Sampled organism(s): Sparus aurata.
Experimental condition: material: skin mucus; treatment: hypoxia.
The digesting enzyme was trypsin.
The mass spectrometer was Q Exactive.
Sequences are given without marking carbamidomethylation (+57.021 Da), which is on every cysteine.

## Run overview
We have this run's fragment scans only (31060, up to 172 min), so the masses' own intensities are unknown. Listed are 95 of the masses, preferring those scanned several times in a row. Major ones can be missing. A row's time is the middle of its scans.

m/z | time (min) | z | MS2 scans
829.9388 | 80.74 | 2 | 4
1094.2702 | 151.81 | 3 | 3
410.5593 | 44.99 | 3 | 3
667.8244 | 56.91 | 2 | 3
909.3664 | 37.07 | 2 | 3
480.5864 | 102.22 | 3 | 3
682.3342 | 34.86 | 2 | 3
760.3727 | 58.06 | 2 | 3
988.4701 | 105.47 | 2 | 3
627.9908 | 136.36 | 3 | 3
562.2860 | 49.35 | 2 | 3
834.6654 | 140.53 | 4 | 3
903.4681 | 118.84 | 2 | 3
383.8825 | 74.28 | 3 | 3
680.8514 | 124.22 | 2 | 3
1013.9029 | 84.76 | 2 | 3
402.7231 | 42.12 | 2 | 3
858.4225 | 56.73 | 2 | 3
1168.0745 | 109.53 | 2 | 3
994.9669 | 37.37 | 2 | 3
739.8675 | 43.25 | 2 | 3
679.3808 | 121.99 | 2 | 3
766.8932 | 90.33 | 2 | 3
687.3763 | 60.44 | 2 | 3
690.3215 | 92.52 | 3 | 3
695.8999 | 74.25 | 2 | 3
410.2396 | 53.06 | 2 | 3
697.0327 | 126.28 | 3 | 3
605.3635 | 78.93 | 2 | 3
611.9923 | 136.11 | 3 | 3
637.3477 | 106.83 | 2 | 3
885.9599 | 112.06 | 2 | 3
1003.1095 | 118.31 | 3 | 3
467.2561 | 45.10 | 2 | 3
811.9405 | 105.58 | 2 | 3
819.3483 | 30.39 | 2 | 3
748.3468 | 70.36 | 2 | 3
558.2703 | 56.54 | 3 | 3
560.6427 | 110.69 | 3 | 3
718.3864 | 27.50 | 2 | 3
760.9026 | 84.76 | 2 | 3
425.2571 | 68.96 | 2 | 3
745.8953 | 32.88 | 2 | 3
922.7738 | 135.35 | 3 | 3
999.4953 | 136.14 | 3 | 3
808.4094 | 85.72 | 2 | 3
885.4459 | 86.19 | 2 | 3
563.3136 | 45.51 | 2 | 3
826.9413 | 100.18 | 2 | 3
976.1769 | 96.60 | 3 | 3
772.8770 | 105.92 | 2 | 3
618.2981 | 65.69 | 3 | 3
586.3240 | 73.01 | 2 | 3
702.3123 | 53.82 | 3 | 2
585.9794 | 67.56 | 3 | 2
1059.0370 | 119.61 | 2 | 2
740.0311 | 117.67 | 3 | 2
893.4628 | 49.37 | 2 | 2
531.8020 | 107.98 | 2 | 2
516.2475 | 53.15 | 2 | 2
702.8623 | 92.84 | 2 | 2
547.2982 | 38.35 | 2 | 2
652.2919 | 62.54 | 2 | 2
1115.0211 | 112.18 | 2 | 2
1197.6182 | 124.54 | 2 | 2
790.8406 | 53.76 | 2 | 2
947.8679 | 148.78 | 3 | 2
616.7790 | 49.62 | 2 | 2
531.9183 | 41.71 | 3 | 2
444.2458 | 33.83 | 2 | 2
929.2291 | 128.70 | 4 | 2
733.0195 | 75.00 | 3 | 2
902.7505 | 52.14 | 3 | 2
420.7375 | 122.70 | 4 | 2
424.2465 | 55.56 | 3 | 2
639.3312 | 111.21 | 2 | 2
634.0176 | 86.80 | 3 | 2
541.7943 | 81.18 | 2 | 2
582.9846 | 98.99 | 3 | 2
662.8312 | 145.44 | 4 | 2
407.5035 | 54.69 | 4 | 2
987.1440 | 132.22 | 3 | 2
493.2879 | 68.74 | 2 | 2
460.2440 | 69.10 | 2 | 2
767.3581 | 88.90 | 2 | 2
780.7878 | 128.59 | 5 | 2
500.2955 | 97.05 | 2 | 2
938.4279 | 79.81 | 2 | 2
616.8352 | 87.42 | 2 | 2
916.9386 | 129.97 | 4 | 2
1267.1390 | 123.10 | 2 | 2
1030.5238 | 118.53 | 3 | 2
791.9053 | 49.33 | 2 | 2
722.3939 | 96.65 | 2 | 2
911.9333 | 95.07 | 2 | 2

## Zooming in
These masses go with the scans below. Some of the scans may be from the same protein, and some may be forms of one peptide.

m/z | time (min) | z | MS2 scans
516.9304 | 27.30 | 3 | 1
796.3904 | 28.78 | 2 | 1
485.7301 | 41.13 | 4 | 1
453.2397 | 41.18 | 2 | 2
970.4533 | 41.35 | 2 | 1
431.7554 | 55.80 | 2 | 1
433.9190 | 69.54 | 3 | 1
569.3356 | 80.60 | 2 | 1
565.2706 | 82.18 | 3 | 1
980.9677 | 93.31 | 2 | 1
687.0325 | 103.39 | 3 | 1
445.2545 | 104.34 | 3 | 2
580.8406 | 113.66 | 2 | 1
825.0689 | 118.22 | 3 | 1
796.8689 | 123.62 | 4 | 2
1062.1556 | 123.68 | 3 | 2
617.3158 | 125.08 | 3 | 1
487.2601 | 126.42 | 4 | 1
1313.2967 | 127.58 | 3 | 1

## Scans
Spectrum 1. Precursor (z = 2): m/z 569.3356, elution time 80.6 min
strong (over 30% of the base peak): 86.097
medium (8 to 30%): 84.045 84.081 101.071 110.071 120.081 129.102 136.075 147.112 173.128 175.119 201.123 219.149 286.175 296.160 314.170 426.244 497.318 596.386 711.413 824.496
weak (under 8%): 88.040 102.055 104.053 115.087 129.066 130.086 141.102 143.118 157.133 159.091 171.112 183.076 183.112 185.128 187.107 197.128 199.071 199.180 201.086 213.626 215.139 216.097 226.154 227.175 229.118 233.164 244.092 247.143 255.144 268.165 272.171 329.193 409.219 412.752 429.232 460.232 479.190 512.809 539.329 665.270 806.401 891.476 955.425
Fragment matches: y1+ +R (175.119) | y2+ +P (272.171) | y4+ +PK (497.318) | y5+ +V (596.386) | y6+ +D (711.413) | y7+ +I (824.496) | y7++ (412.752) | y9++ +SI (512.809) | b2+ +(+42.01)-AS (201.086) | b3+ +I (314.170) | y2-NH3+ (255.144) | b2-H2O+ (183.076) | b3-H2O+ (296.160) | a3+ (286.175) | internal SI-CO (173.128) | internal SI-H2O (183.112) | internal VP (197.128) | internal II-CO (199.180) | internal SI (201.123) | internal PK (226.154) | internal II (227.175) | internal ID (229.118) | internal SIID (429.232) | immonium K-NH3 (84.081) | immonium L/I (86.097) | immonium D (88.040)
Best match: (+42.01)-ASIIDVPKPR, 99%
Source protein: Replication protein A3 (RPA3, A0A671W8P5)
Probable co-eluting peptide: AGDQVSDFSQQLPGPR, charge 3, m/z 567.95; its peaks: b2+ (129.066) | b3+ (244.092) | y3+ (329.193) | y4+ (426.244) | y5+ (539.329)

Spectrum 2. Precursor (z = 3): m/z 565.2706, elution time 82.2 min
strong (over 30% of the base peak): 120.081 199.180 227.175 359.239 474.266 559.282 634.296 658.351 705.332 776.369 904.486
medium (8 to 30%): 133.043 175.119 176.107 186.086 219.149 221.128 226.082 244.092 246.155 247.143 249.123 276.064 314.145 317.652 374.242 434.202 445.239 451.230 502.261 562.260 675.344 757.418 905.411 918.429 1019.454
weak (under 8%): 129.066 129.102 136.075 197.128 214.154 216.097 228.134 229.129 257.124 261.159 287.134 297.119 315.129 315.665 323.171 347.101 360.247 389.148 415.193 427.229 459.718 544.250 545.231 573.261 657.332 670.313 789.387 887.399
Fragment matches: y1+ +R (175.119) | y2+ +A (246.155) | y3+ +L (359.239) | y4+ +D (474.266) | y5+ +C (634.296) | y5++ (317.652) | y6+ +A (705.332) | y7+ +A (776.369) | y8+ +E (905.411) | y9+ +N (1019.454) | b2+ +FT (249.123) | b4+ +GQ (434.202) | b5+ +Q (562.260) | b6+ +I (675.344) | b7+ +N (789.387) | b8+ +E (918.429) | y2-NH3+ (229.129) | y8-H2O+ (887.399) | b5-H2O+ (544.250) | b5-NH3+ (545.231) | b6-H2O+ (657.332) | a2+ (221.128) | internal GQ (186.086) | internal NE-CO (216.097) | internal NE-H2O (226.082) | internal IN (228.134) | internal NE (244.092) | internal QQ (257.124) | internal CD (276.064) | internal TGQ (287.134) | internal NEA-H2O (297.119) | internal GQQ (314.145) | internal NEA (315.129) | internal ACD (347.101) | internal CDL (389.148) | internal TGQQ (415.193) | internal GQQI (427.229) | immonium F (120.081) | immonium C(cam) (133.043)
Best match: FTGQQINEAACDLAR, 99%
Source protein: Betaine-homocysteine methyltransferase (LOC115592654, A0A671VFF0)
Probable co-eluting peptide: IIFVVGGPGSGK, charge 2, m/z 565.83; its peaks: b2+ (227.175) | b3+ (374.242) | y5+ (445.239) | y6+ (502.261) | y7+ (559.282) | y8+ (658.351) | y9+ (757.418) | y10+ (904.486)

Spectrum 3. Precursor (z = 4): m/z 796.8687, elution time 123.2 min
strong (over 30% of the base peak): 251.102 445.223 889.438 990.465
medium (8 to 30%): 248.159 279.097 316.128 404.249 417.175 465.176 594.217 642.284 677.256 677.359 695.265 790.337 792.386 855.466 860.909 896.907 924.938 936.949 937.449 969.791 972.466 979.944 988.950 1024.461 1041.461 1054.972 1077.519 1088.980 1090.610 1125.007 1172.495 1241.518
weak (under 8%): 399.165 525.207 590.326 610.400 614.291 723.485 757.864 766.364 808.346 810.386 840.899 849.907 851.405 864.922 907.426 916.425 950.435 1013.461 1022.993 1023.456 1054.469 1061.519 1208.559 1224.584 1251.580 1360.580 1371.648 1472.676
Fragment matches: y2+ +TK (248.159) | y4+ +GV (404.249) | y5+ +W (590.326) | y6+ +S (677.359) | y7+ +D (792.386) | y8+ +P (889.438) | y8++ (445.223) | y10+ +ST (1077.519) | y11+ +M (1208.559) | y21++ (1125.007) | y25+++ (907.426) | b2+ +DY (279.097) | b3+ +W (465.176) | b4+ +E (594.217) | b5+ +T (695.265) | b6+ +L (808.346) | b15++ (896.907) | b17++ +PS (988.950) | b18++ +M (1054.469) | y9-H2O+ (972.466) | b5-H2O+ (677.256) | b6-H2O+ (790.337) | b17-H2O++ (979.944) | b19-H2O++ (1088.980) | a2+ (251.102) | internal WE (316.128) | internal WET-H2O (399.165) | internal WET (417.175) | internal PDSWGV (642.284) | b18++ iso1 (1054.972)
Best match: DYWETLKPASGRPMCPSMSTPDSWGVTK, 99%
Source protein: Betaine-homocysteine methyltransferase (LOC115592654, A0A671VFF0)

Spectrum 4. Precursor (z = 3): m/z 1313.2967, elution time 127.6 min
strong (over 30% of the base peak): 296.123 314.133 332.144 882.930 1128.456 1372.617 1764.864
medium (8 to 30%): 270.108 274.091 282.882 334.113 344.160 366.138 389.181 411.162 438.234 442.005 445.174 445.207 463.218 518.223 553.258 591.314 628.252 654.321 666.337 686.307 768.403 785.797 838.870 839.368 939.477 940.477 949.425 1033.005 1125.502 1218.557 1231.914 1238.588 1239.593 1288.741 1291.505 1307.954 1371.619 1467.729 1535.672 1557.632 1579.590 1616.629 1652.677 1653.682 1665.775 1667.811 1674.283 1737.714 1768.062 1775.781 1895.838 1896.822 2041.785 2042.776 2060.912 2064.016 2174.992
Fragment matches: y4+ (438.234) | y5+ +D (553.258) | y6+ +I (666.337) | y10+ (1125.502) | y11+ +L (1238.588) | y13+ +TK (1467.729) | y15+ +AE (1667.811) | y16+ +P (1764.864) | y16++ (882.930) | y17++ +L (939.477) | y19+ +AD (2064.016) | y31++ (1674.283) | b4+ (463.218) | b5+ +K (591.314) | b11+ (1218.557) | b15++ (838.870) | b16+ +V (1775.781) | b19+ +VAD (2060.912) | y31-NH3++ (1665.775) | b4-H2O+ (445.207) | internal PANSEE (628.252) | y11+ iso1 (1239.593)
Best match: VFSEKPANSEELDDDVVADLPAETKLDESQIDSGFK, 90%
Source protein: Calpain-1 catalytic subunit (CAPN1, A0A671V5F1)

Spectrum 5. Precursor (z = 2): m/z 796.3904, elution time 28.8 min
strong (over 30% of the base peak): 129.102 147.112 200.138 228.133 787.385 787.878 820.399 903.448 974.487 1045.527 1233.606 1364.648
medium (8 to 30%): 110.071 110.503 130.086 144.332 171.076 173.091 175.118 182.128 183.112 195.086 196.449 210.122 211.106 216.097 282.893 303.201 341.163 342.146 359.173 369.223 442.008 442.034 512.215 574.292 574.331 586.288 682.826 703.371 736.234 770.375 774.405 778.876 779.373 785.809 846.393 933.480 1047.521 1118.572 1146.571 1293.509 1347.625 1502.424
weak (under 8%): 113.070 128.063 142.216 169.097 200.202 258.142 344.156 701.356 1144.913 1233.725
Fragment matches: y1+ +K (147.112) | y3+ +GV (303.201) | y5+ +RD (574.331) | y6+ +E (703.371) | y7+ +A (774.405) | y8+ +E (903.448) | y9+ +A (974.487) | y10+ +A (1045.527) | y11+ +T (1146.571) | y12+ +S (1233.606) | y13+ +M (1364.648) | y13++ (682.826) | b2+ +QV (228.133) | b3+ +M (359.173) | y1-H2O+ (129.102) | y1-NH3+ (130.086) | y13-NH3+ (1347.625) | b2-H2O+ (210.122) | b2-NH3+ (211.106) | b3-H2O+ (341.163) | b3-NH3+ (342.146) | a2+ (200.138) | parent-H2O++ (787.385) | parent-NH3++ (787.878) | internal TA (173.091)
Best match: QVMSTAAEAERDGVK, 99%
Source protein: E2 ubiquitin-conjugating enzyme (ube2r2, A0A671U219)

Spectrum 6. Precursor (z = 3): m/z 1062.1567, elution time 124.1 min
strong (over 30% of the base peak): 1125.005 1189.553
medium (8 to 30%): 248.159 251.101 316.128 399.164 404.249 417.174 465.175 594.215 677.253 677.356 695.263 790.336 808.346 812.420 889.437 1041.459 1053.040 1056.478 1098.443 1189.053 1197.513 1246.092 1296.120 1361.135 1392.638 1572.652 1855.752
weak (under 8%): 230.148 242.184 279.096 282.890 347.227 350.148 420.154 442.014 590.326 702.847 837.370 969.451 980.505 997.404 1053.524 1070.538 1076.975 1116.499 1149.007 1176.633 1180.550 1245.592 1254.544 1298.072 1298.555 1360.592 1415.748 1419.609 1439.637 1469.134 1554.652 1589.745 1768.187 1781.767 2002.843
Same neutral mass as scan 3, at another charge. The peaks in common include that scan's b5+, b6+, y2+, y4+, y5+, y6+, y8+ and y21++.
Fragment matches: y2+ +TK (248.159) | y3+ +V (347.227) | y4+ +G (404.249) | y5+ +W (590.326) | y6+ +S (677.356) | y8+ +PD (889.437) | y13+ (1392.638) | y21++ (1125.005) | y22++ +K (1189.053) | y23++ +L (1245.592) | y24++ +T (1296.120) | y26+++ +WE (969.451) | b2+ +DY (279.096) | b3+ +W (465.175) | b4+ +E (594.215) | b5+ +T (695.263) | b6+ +L (808.346) | b12++ (702.847) | b22++ (1254.544) | b23++ +S (1298.072) | b25++ +WG (1419.609) | b26++ +V (1469.134) | y2-H2O+ (230.148) | y21-NH3++ (1116.499) | b5-H2O+ (677.253) | b6-H2O+ (790.336) | a2+ (251.101) | parent-NH3+++ (1056.478) | internal LK (242.184) | internal WE (316.128) | internal YW (350.148) | internal WET-H2O (399.164) | internal WET (417.174) | y22++ iso1 (1189.553) | y23++ iso1 (1246.092)
Best match: DYWETLKPASGRPMCPSMSTPDSWGVTK, 99%
Source protein: Betaine-homocysteine methyltransferase (LOC115592654, A0A671VFF0)

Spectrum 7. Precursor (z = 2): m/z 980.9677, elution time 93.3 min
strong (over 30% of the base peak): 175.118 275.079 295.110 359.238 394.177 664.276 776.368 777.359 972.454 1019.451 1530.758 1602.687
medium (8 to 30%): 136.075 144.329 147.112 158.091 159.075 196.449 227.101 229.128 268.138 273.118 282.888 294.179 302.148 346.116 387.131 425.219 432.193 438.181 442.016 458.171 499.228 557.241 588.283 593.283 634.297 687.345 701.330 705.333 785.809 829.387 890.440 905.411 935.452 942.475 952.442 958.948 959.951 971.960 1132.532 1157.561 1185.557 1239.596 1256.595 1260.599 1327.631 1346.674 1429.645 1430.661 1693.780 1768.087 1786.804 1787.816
Against scan 2, this peptide measures about 267.13 Da heavier. Shared peaks include that scan's y1+, y3+, y5+, y6+, y7+, y8+ and y9+. Shifted by that mass: that scan's b4+ to 701.330 (b6+ here), b5+ to 829.387 (b7+ here), b6+ to 942.475 (b8+ here), b8+ to 1185.557 (b10+ here).
Fragment matches: y1+ +R (175.118) | y3+ +LA (359.238) | y5+ +CD (634.297) | y6+ +A (705.333) | y7+ +A (776.368) | y8+ +E (905.411) | y9+ +N (1019.451) | y10+ +I (1132.532) | y11+ +Q (1260.599) | y15+ (1693.780) | b2+ +(-17.03)-QR (268.138) | b6+ (701.330) | b7+ +Q (829.387) | b8+ +I (942.475) | b10+ +NE (1185.557) | b10++ (593.283) | b11+ +A (1256.595) | b12+ +A (1327.631) | b14+ +CD (1602.687) | b16+ +LA (1786.804) | y1-NH3+ (158.091) | y2-NH3+ (229.128) | b4-NH3+ (499.228) | a10+ (1157.561) | parent-H2O++ (971.960) | parent-NH3++ (972.454) | internal TG (159.075) | b16+ iso1 (1787.816)
Best match: (-17.03)-QRFTGQQINEAACDLAR, 99%
Source protein: Betaine-homocysteine methyltransferase (LOC115592654, A0A671VFF0)

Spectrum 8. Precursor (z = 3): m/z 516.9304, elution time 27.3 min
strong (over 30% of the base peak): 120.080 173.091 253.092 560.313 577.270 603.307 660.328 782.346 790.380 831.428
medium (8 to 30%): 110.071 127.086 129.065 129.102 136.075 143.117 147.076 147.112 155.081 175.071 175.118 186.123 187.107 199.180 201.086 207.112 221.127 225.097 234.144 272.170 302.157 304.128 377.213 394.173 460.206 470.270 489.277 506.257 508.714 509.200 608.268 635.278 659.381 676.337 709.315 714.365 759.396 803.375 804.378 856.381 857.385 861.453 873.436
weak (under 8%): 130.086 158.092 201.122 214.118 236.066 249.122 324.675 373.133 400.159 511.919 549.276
Fragment matches: y1+ +R (175.118) | y3+ +TT (377.213) | y4+ +E (506.257) | y5+ +P (603.307) | y5++ (302.157) | y6+ +G (660.328) | y7+ +V (759.396) | y8+ +N (873.436) | b4+ (577.270) | b5+ +V (676.337) | b6+ +N (790.380) | y1-NH3+ (158.092) | a4+ (549.276) | immonium Y (136.075)
Best match: YRQEVNVGPETTR, 99%
Source protein: Complement C3-like (LOC115576905, A0A671YCL8)

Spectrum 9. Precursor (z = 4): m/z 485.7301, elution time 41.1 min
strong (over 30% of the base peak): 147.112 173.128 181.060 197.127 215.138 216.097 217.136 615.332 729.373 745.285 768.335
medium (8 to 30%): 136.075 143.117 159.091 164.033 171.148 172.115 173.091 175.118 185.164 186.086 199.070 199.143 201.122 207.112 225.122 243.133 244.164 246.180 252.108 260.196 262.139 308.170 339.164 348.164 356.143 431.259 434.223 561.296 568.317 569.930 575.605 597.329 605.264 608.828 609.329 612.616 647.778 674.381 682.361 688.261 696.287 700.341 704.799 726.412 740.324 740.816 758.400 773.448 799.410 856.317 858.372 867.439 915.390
Fragment matches: y1+ +K (147.112) | y2+ +V (246.180) | y4+ +NA (431.259) | y5+ +H (568.317) | y6+ +N (682.361) | y8+ +GQ (867.439) | y8++ (434.223) | y15+++ (575.605) | b2+ +SQ (216.097) | b2-NH3+ (199.070) | immonium W (159.091)
Best match: SQWDRDDGLGQNHNAVK, 90%
Source protein: Calpain-1 catalytic subunit (CAPN1, A0A671V5F1)

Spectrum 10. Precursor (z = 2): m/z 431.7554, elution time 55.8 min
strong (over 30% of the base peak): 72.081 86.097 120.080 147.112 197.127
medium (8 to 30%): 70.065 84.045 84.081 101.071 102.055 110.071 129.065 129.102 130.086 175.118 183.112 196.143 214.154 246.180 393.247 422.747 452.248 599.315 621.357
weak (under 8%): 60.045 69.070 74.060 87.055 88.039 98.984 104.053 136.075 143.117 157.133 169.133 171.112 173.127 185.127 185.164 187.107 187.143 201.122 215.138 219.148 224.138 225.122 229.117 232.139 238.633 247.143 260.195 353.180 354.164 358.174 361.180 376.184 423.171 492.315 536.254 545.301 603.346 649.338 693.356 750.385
Fragment matches: y1+ +K (147.112) | y2+ +V (246.180) | y3+ +F (393.247) | y4+ +V (492.315) | y5+ +E (621.357) | y1-H2O+ (129.102) | y1-NH3+ (130.086) | y5-H2O+ (603.346) | b2-H2O+ (224.138) | b2-NH3+ (225.122) | b3-H2O+ (353.180) | b3-NH3+ (354.164) | b4-H2O+ (452.248) | b5-H2O+ (599.315) | a1+ (101.071) | a2+ (214.154) | parent-H2O++ (422.747) | internal EV-CO (201.122) | internal VF-CO (219.148) | internal EV (229.117) | internal VF (247.143) | internal EVF-H2O (358.174) | internal EVF (376.184) | immonium V (72.081) | immonium E-H2O (84.045) | immonium K-NH3 (84.081) | immonium L/I (86.097) | immonium E (102.055) | immonium F (120.080)
Best match: QIEVFVK, 99%
Source protein: Betaine-homocysteine methyltransferase (LOC115592654, A0A671VFF0)

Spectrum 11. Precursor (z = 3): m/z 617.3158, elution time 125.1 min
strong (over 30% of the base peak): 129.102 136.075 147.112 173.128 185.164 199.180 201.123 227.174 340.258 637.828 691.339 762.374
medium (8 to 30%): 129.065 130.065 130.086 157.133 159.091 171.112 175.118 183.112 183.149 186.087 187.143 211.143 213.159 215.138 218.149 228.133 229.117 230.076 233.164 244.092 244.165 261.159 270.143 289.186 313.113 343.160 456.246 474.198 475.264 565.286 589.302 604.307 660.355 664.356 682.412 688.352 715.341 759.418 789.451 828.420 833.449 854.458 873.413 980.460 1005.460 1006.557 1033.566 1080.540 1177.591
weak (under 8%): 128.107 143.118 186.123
Fragment matches: y1+ +K (147.112) | y2+ +A (218.149) | y3+ +A (289.186) | y4+ +W (475.264) | y5+ +E (604.307) | y6+ +S (691.339) | y7+ +A (762.374) | y9+ +DQ (1005.460) | b2+ +LI (227.174) | b3+ +I (340.258) | b6+ +LND (682.412) | y1-H2O+ (129.102) | y1-NH3+ (130.086) | y2-NH3+ (201.123) | y8-NH3+ (873.413) | a2+ (199.180) | internal LN (228.133) | internal ND (230.076) | internal DQ (244.092) | internal LND (343.160) | internal ILND (456.246) | internal ASEW (474.198) | immonium Y (136.075) | immonium W (159.091)
Best match: LIILNDYDQASEWAAK, 99%
Source protein: Glucosamine-6-phosphate isomerase (GNPDA1, A0A671WXN5)

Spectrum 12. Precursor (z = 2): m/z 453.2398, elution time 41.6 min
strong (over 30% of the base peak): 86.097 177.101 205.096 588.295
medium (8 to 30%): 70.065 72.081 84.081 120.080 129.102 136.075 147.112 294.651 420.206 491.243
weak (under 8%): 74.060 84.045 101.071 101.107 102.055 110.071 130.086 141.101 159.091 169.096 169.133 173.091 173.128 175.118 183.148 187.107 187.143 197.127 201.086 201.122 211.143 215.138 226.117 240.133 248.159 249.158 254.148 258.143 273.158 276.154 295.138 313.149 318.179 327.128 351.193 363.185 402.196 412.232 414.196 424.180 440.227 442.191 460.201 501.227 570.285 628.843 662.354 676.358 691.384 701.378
Fragment matches: y1+ +K (147.112) | y2+ +E (276.154) | y3+ +S (363.185) | y4+ +G (420.206) | y5+ +A (491.243) | y6+ +P (588.295) | y6++ (294.651) | y7+ +L (701.378) | y7++ (351.193) | b2+ +GF (205.096) | b3+ +L (318.179) | y1-H2O+ (129.102) | y1-NH3+ (130.086) | y2-H2O+ (258.143) | y4-H2O+ (402.196) | y6-H2O+ (570.285) | a2+ (177.101) | internal PA-CO (141.101) | internal PA (169.096) | internal LP-CO (183.148) | internal LP (211.143) | internal PAG (226.117) | internal PAGS (313.149) | internal PAGSE (442.191) | immonium P (70.065) | immonium E-H2O (84.045) | immonium K-NH3 (84.081) | immonium L/I (86.097) | immonium K (101.107) | immonium E (102.055) | immonium F (120.080)
Best match: GFLPAGSEK, 99%
Source protein: Betaine-homocysteine methyltransferase (LOC115592654, A0A671VFF0)

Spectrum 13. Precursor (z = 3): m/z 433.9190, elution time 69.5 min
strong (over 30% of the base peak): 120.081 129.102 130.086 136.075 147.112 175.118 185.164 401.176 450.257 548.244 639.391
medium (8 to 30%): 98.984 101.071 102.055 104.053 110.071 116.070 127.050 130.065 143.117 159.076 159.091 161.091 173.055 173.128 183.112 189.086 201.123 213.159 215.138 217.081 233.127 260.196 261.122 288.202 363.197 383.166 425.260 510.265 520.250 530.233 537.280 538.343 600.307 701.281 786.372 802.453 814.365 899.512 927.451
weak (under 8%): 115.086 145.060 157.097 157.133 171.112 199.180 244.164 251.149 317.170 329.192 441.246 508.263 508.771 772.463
Fragment matches: y1+ +R (175.118) | y2+ +L (288.202) | y3+ +H (425.260) | y4+ +I (538.343) | y5+ +T (639.391) | y6+ +Y (802.453) | y7+ +P (899.512) | y7++ (450.257) | y9+++ +TS (363.197) | b2+ +IV (213.159) | y7-H2O++ (441.246) | a2+ (185.164) | immonium H (110.071) | immonium Y (136.075)
Best match: IVTSPYTIHLR, 99%
Source protein: Complement C3-like (LOC115576905, A0A671YCL8)

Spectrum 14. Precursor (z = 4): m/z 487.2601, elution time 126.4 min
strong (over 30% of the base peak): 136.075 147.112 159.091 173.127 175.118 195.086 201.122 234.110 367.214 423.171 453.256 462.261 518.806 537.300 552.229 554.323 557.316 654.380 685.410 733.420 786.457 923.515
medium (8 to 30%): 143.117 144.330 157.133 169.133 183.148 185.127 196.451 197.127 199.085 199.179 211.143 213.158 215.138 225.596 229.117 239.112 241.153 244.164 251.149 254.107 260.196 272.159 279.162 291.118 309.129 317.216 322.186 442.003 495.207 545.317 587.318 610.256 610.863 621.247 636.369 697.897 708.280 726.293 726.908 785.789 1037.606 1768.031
Fragment matches: y1+ +R (175.118) | y4+ +PWV (557.316) | y4++ (279.162) | y5+ +K (685.410) | y6+ +T (786.457) | y7+ +H (923.515) | y7++ (462.261) | y8++ +L (518.806) | y9++ +A (554.323) | y10++ +L (610.863) | y11++ +S (654.380) | y12++ +S (697.897) | b2+ +HG (195.086) | b3+ +N (309.129) | b4+ +W (495.207) | b5+ +G (552.229) | b7+ +SS (726.293) | y7-H2O++ (453.256) | y9-H2O++ (545.317) | b3-H2O+ (291.118) | b6-H2O+ (621.247) | b7-H2O+ (708.280) | internal LA-CO (157.133) | internal SL-CO (173.127) | internal LA (185.127) | internal SL (201.122) | internal HT (239.112) | internal LH (251.149) | internal SLA (272.159) | internal ALH (322.186) | immonium W (159.091)
Best match: HGNWGSSLALHTKPWVR, 99%
Source protein: Betaine-homocysteine methyltransferase (LOC115592654, A0A671VFF0)

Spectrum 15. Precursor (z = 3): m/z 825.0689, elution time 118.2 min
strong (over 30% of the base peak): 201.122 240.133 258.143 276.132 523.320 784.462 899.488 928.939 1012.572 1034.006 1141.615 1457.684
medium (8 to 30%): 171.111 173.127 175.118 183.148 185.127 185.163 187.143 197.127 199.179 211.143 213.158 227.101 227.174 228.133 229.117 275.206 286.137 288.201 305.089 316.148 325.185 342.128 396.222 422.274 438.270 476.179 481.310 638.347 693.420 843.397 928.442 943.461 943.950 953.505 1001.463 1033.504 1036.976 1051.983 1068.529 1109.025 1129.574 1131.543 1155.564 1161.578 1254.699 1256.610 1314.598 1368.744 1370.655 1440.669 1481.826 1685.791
Fragment matches: y2+ +KK (275.206) | y3+ +F (422.274) | y4+ +T (523.320) | y6+ +AV (693.420) | y8+ +ME (953.505) | y9+ +D (1068.529) | y10+ +S (1155.564) | y11+ +T (1256.610) | y12+ +N (1370.655) | y13+ +S (1457.684) | y15+ +DI (1685.791) | y15++ (843.397) | y17++ +SI (943.461) | y19++ +GC (1051.983) | b3+ +GSL (258.143) | y13-NH3+ (1440.669) | b3-H2O+ (240.133) | internal GCS (305.089) | internal SID (316.148) | internal CSID (476.179)
Best match: GSLLGCSIDISNTSDMEAVTFKK, 99%
Source protein: Calpain-1 catalytic subunit (CAPN1, A0A671V5F1)

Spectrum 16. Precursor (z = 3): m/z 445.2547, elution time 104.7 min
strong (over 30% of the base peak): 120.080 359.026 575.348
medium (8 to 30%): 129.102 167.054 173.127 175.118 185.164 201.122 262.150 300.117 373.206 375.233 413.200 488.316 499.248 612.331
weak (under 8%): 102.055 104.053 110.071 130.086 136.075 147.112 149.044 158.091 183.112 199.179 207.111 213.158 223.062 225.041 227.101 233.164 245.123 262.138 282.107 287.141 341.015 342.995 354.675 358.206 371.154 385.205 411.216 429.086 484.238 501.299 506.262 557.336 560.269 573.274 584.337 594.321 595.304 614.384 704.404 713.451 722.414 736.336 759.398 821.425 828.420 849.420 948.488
Fragment matches: y1+ +R (175.118) | y2+ +S (262.150) | y3+ +I (375.233) | y4+ +I (488.316) | y5+ +S (575.348) | y6+ +F (722.414) | b5+ (499.248) | b6+ +L (612.331) | b7+ +F (759.398) | y1-NH3+ (158.091) | y2-NH3+ (245.123) | y3-NH3+ (358.206) | y5-H2O+ (557.336) | y6-H2O+ (704.404) | b2-NH3+ (183.112) | b6-H2O+ (594.321) | b6-NH3+ (595.304) | b8-H2O+ (828.420) | a6+ (584.337) | internal PSD-H2O (282.107) | internal PSD (300.117) | internal APSD (371.154) | internal PSDL (413.200) | internal PSDLF (560.269) | immonium F (120.080)
Best match: KAPSDLFSIISR, 99%
Source protein: Calpain-1 catalytic subunit (CAPN1, A0A671V5F1)

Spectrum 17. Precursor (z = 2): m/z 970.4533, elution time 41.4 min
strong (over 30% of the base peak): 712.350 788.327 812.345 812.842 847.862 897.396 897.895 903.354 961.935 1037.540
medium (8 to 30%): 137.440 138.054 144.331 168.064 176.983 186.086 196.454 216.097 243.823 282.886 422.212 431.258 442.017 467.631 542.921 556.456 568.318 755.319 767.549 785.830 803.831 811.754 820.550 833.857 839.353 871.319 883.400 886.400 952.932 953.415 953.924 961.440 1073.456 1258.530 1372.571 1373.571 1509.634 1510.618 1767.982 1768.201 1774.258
Same neutral mass as scan 9, in a different charge state and at about the same time. Shared peaks include that scan's b2+, y4+ and y5+.
Fragment matches: y4+ (431.258) | y5+ +H (568.318) | y10+ (1037.540) | y13++ +RDD (712.350) | b2+ +SQ (216.097) | b6+ (788.327) | b7+ +D (903.354) | b9+ +GL (1073.456) | b11+ +GQ (1258.530) | b12+ +N (1372.571) | b13+ +H (1509.634) | b13++ (755.319) | b14++ +N (812.345) | b15++ +A (847.862) | b16++ +V (897.396) | b14-NH3++ (803.831) | b15-NH3++ (839.353) | parent-H2O++ (961.440) | parent-NH3++ (961.935) | internal GQ (186.086) | internal HNAV (422.212) | b14++ iso1 (812.842) | b16++ iso1 (897.895) | b12+ iso1 (1373.571)
Best match: SQWDRDDGLGQNHNAVK, 99%
Source protein: Calpain-1 catalytic subunit (CAPN1, A0A671V5F1)

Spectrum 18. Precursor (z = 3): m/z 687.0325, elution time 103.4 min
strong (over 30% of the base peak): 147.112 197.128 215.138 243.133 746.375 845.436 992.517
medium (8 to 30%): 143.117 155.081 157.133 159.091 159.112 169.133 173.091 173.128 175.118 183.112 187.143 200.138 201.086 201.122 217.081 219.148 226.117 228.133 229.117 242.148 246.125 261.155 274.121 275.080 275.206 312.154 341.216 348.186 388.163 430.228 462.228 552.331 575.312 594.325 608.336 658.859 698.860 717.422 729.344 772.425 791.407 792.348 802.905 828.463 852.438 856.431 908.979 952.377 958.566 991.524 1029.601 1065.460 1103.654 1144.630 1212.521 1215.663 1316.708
Fragment matches: y1+ +K (147.112) | y2+ +K (275.206) | y6+ (717.422) | y8+ +LQ (958.566) | y9+ +A (1029.601) | y10+ +D (1144.630) | y11+ +A (1215.663) | y11++ (608.336) | y12+ +T (1316.708) | y12++ (658.859) | y14++ +NL (772.425) | y15++ +C (852.438) | y16++ +L (908.979) | b2+ +LE (243.133) | a2+ (215.138) | internal LCN (388.163)
Best match: LELCNLTADALQNSQLKK, 99%
Source protein: Calpain-1 catalytic subunit (CAPN1, A0A671V5F1)
Probable co-eluting peptide: AKSEGDGFCLFVGNLNSNK, charge 3, m/z 686.33; its peaks: b2+ (200.138) | y2+ (261.155) | y3+ (348.186) | y4+ (462.228) | y5+ (575.312) | y7+ (746.375) | b8+ (792.348) | b9+ (952.377) | y9+ (992.517) | b10+ (1065.460)

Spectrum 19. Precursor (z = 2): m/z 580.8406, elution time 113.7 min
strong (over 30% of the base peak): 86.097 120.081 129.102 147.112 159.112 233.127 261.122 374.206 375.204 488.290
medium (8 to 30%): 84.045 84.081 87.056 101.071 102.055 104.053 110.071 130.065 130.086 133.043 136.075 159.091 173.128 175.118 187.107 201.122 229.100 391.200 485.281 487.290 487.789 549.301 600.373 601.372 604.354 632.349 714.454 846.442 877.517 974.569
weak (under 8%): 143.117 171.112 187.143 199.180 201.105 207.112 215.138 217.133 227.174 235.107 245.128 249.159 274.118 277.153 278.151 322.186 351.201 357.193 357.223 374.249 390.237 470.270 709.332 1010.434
Fragment matches: y1+ +K (147.112) | y2+ +M (278.151) | y3+ +P (375.204) | y4+ +I (488.290) | y5+ +I (601.372) | y6+ +I (714.454) | y7+ +Y (877.517) | y8+ +P (974.569) | y8++ (487.789) | b2+ +SV (187.107) | y1-H2O+ (129.102) | y1-NH3+ (130.086) | y2-NH3+ (261.122) | y3-H2O+ (357.193) | a2+ (159.112) | internal II-CO (199.180) | internal PM-CO (201.105) | internal II (227.174) | internal PM (229.100) | internal YI-CO (249.159) | internal YI (277.153) | internal PYI (374.206) | internal YII (390.237) | internal PYII (487.290) | internal PYIII (600.373) | immonium K-NH3 (84.081) | immonium L/I (86.097) | immonium M (104.053) | immonium Y (136.075)
Best match: SVPYIIIPMK, 99%
Source protein: Complement C3-like (LOC115576905, A0A671YCL8)

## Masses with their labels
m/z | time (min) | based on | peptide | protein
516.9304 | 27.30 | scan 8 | YRQEVNVGPETTR | Complement C3-like (A0A671YCL8)
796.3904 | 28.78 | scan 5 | QVMSTAAEAERDGVK | ube2r2
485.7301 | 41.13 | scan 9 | SQWDRDDGLGQNHNAVK | CAPN1
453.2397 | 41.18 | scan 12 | GFLPAGSEK | Betaine-homocysteine methyltransferase (A0A671VFF0)
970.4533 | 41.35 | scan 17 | SQWDRDDGLGQNHNAVK | CAPN1
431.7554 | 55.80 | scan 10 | QIEVFVK | Betaine-homocysteine methyltransferase (A0A671VFF0)
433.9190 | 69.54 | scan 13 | IVTSPYTIHLR | Complement C3-like (A0A671YCL8)
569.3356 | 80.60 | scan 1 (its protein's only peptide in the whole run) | (+42.01)-ASIIDVPKPR | RPA3 (rests on one peptide)
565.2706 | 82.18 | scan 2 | FTGQQINEAACDLAR | Betaine-homocysteine methyltransferase (A0A671VFF0)
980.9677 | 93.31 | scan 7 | (-17.03)-QRFTGQQINEAACDLAR | Betaine-homocysteine methyltransferase (A0A671VFF0)
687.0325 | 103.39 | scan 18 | LELCNLTADALQNSQLKK | CAPN1
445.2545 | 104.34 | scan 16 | KAPSDLFSIISR | CAPN1
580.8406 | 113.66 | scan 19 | SVPYIIIPMK | Complement C3-like (A0A671YCL8)
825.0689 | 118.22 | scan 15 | GSLLGCSIDISNTSDMEAVTFKK | CAPN1
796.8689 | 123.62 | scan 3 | DYWETLKPASGRPMCPSMSTPDSWGVTK | Betaine-homocysteine methyltransferase (A0A671VFF0)
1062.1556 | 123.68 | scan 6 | DYWETLKPASGRPMCPSMSTPDSWGVTK | Betaine-homocysteine methyltransferase (A0A671VFF0)
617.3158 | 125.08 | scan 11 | LIILNDYDQASEWAAK | GNPDA1
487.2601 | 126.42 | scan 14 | HGNWGSSLALHTKPWVR | Betaine-homocysteine methyltransferase (A0A671VFF0)
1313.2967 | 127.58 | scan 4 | VFSEKPANSEELDDDVVADLPAETKLDESQIDSGFK | CAPN1

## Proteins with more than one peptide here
- Scans 2, 3, 6, 7, 10, 12 and 14: 6 peptides of Betaine-homocysteine methyltransferase (LOC115592654, A0A671VFF0). These scans cover residues 127-143, 179-185, 354-379 and 385-412 of its 440 residues.
- Scans 4, 9, 15, 16, 17 and 18: 5 peptides of Calpain-1 catalytic subunit (CAPN1, A0A671V5F1). These scans cover residues 16-32, 225-236, 241-263, 344-361 and 504-539 of its 705 residues.
- Scans 8, 13 and 19: 3 peptides of Complement C3-like (LOC115576905, A0A671YCL8). These scans cover residues 352-362 and 877-899 of its 1658 residues.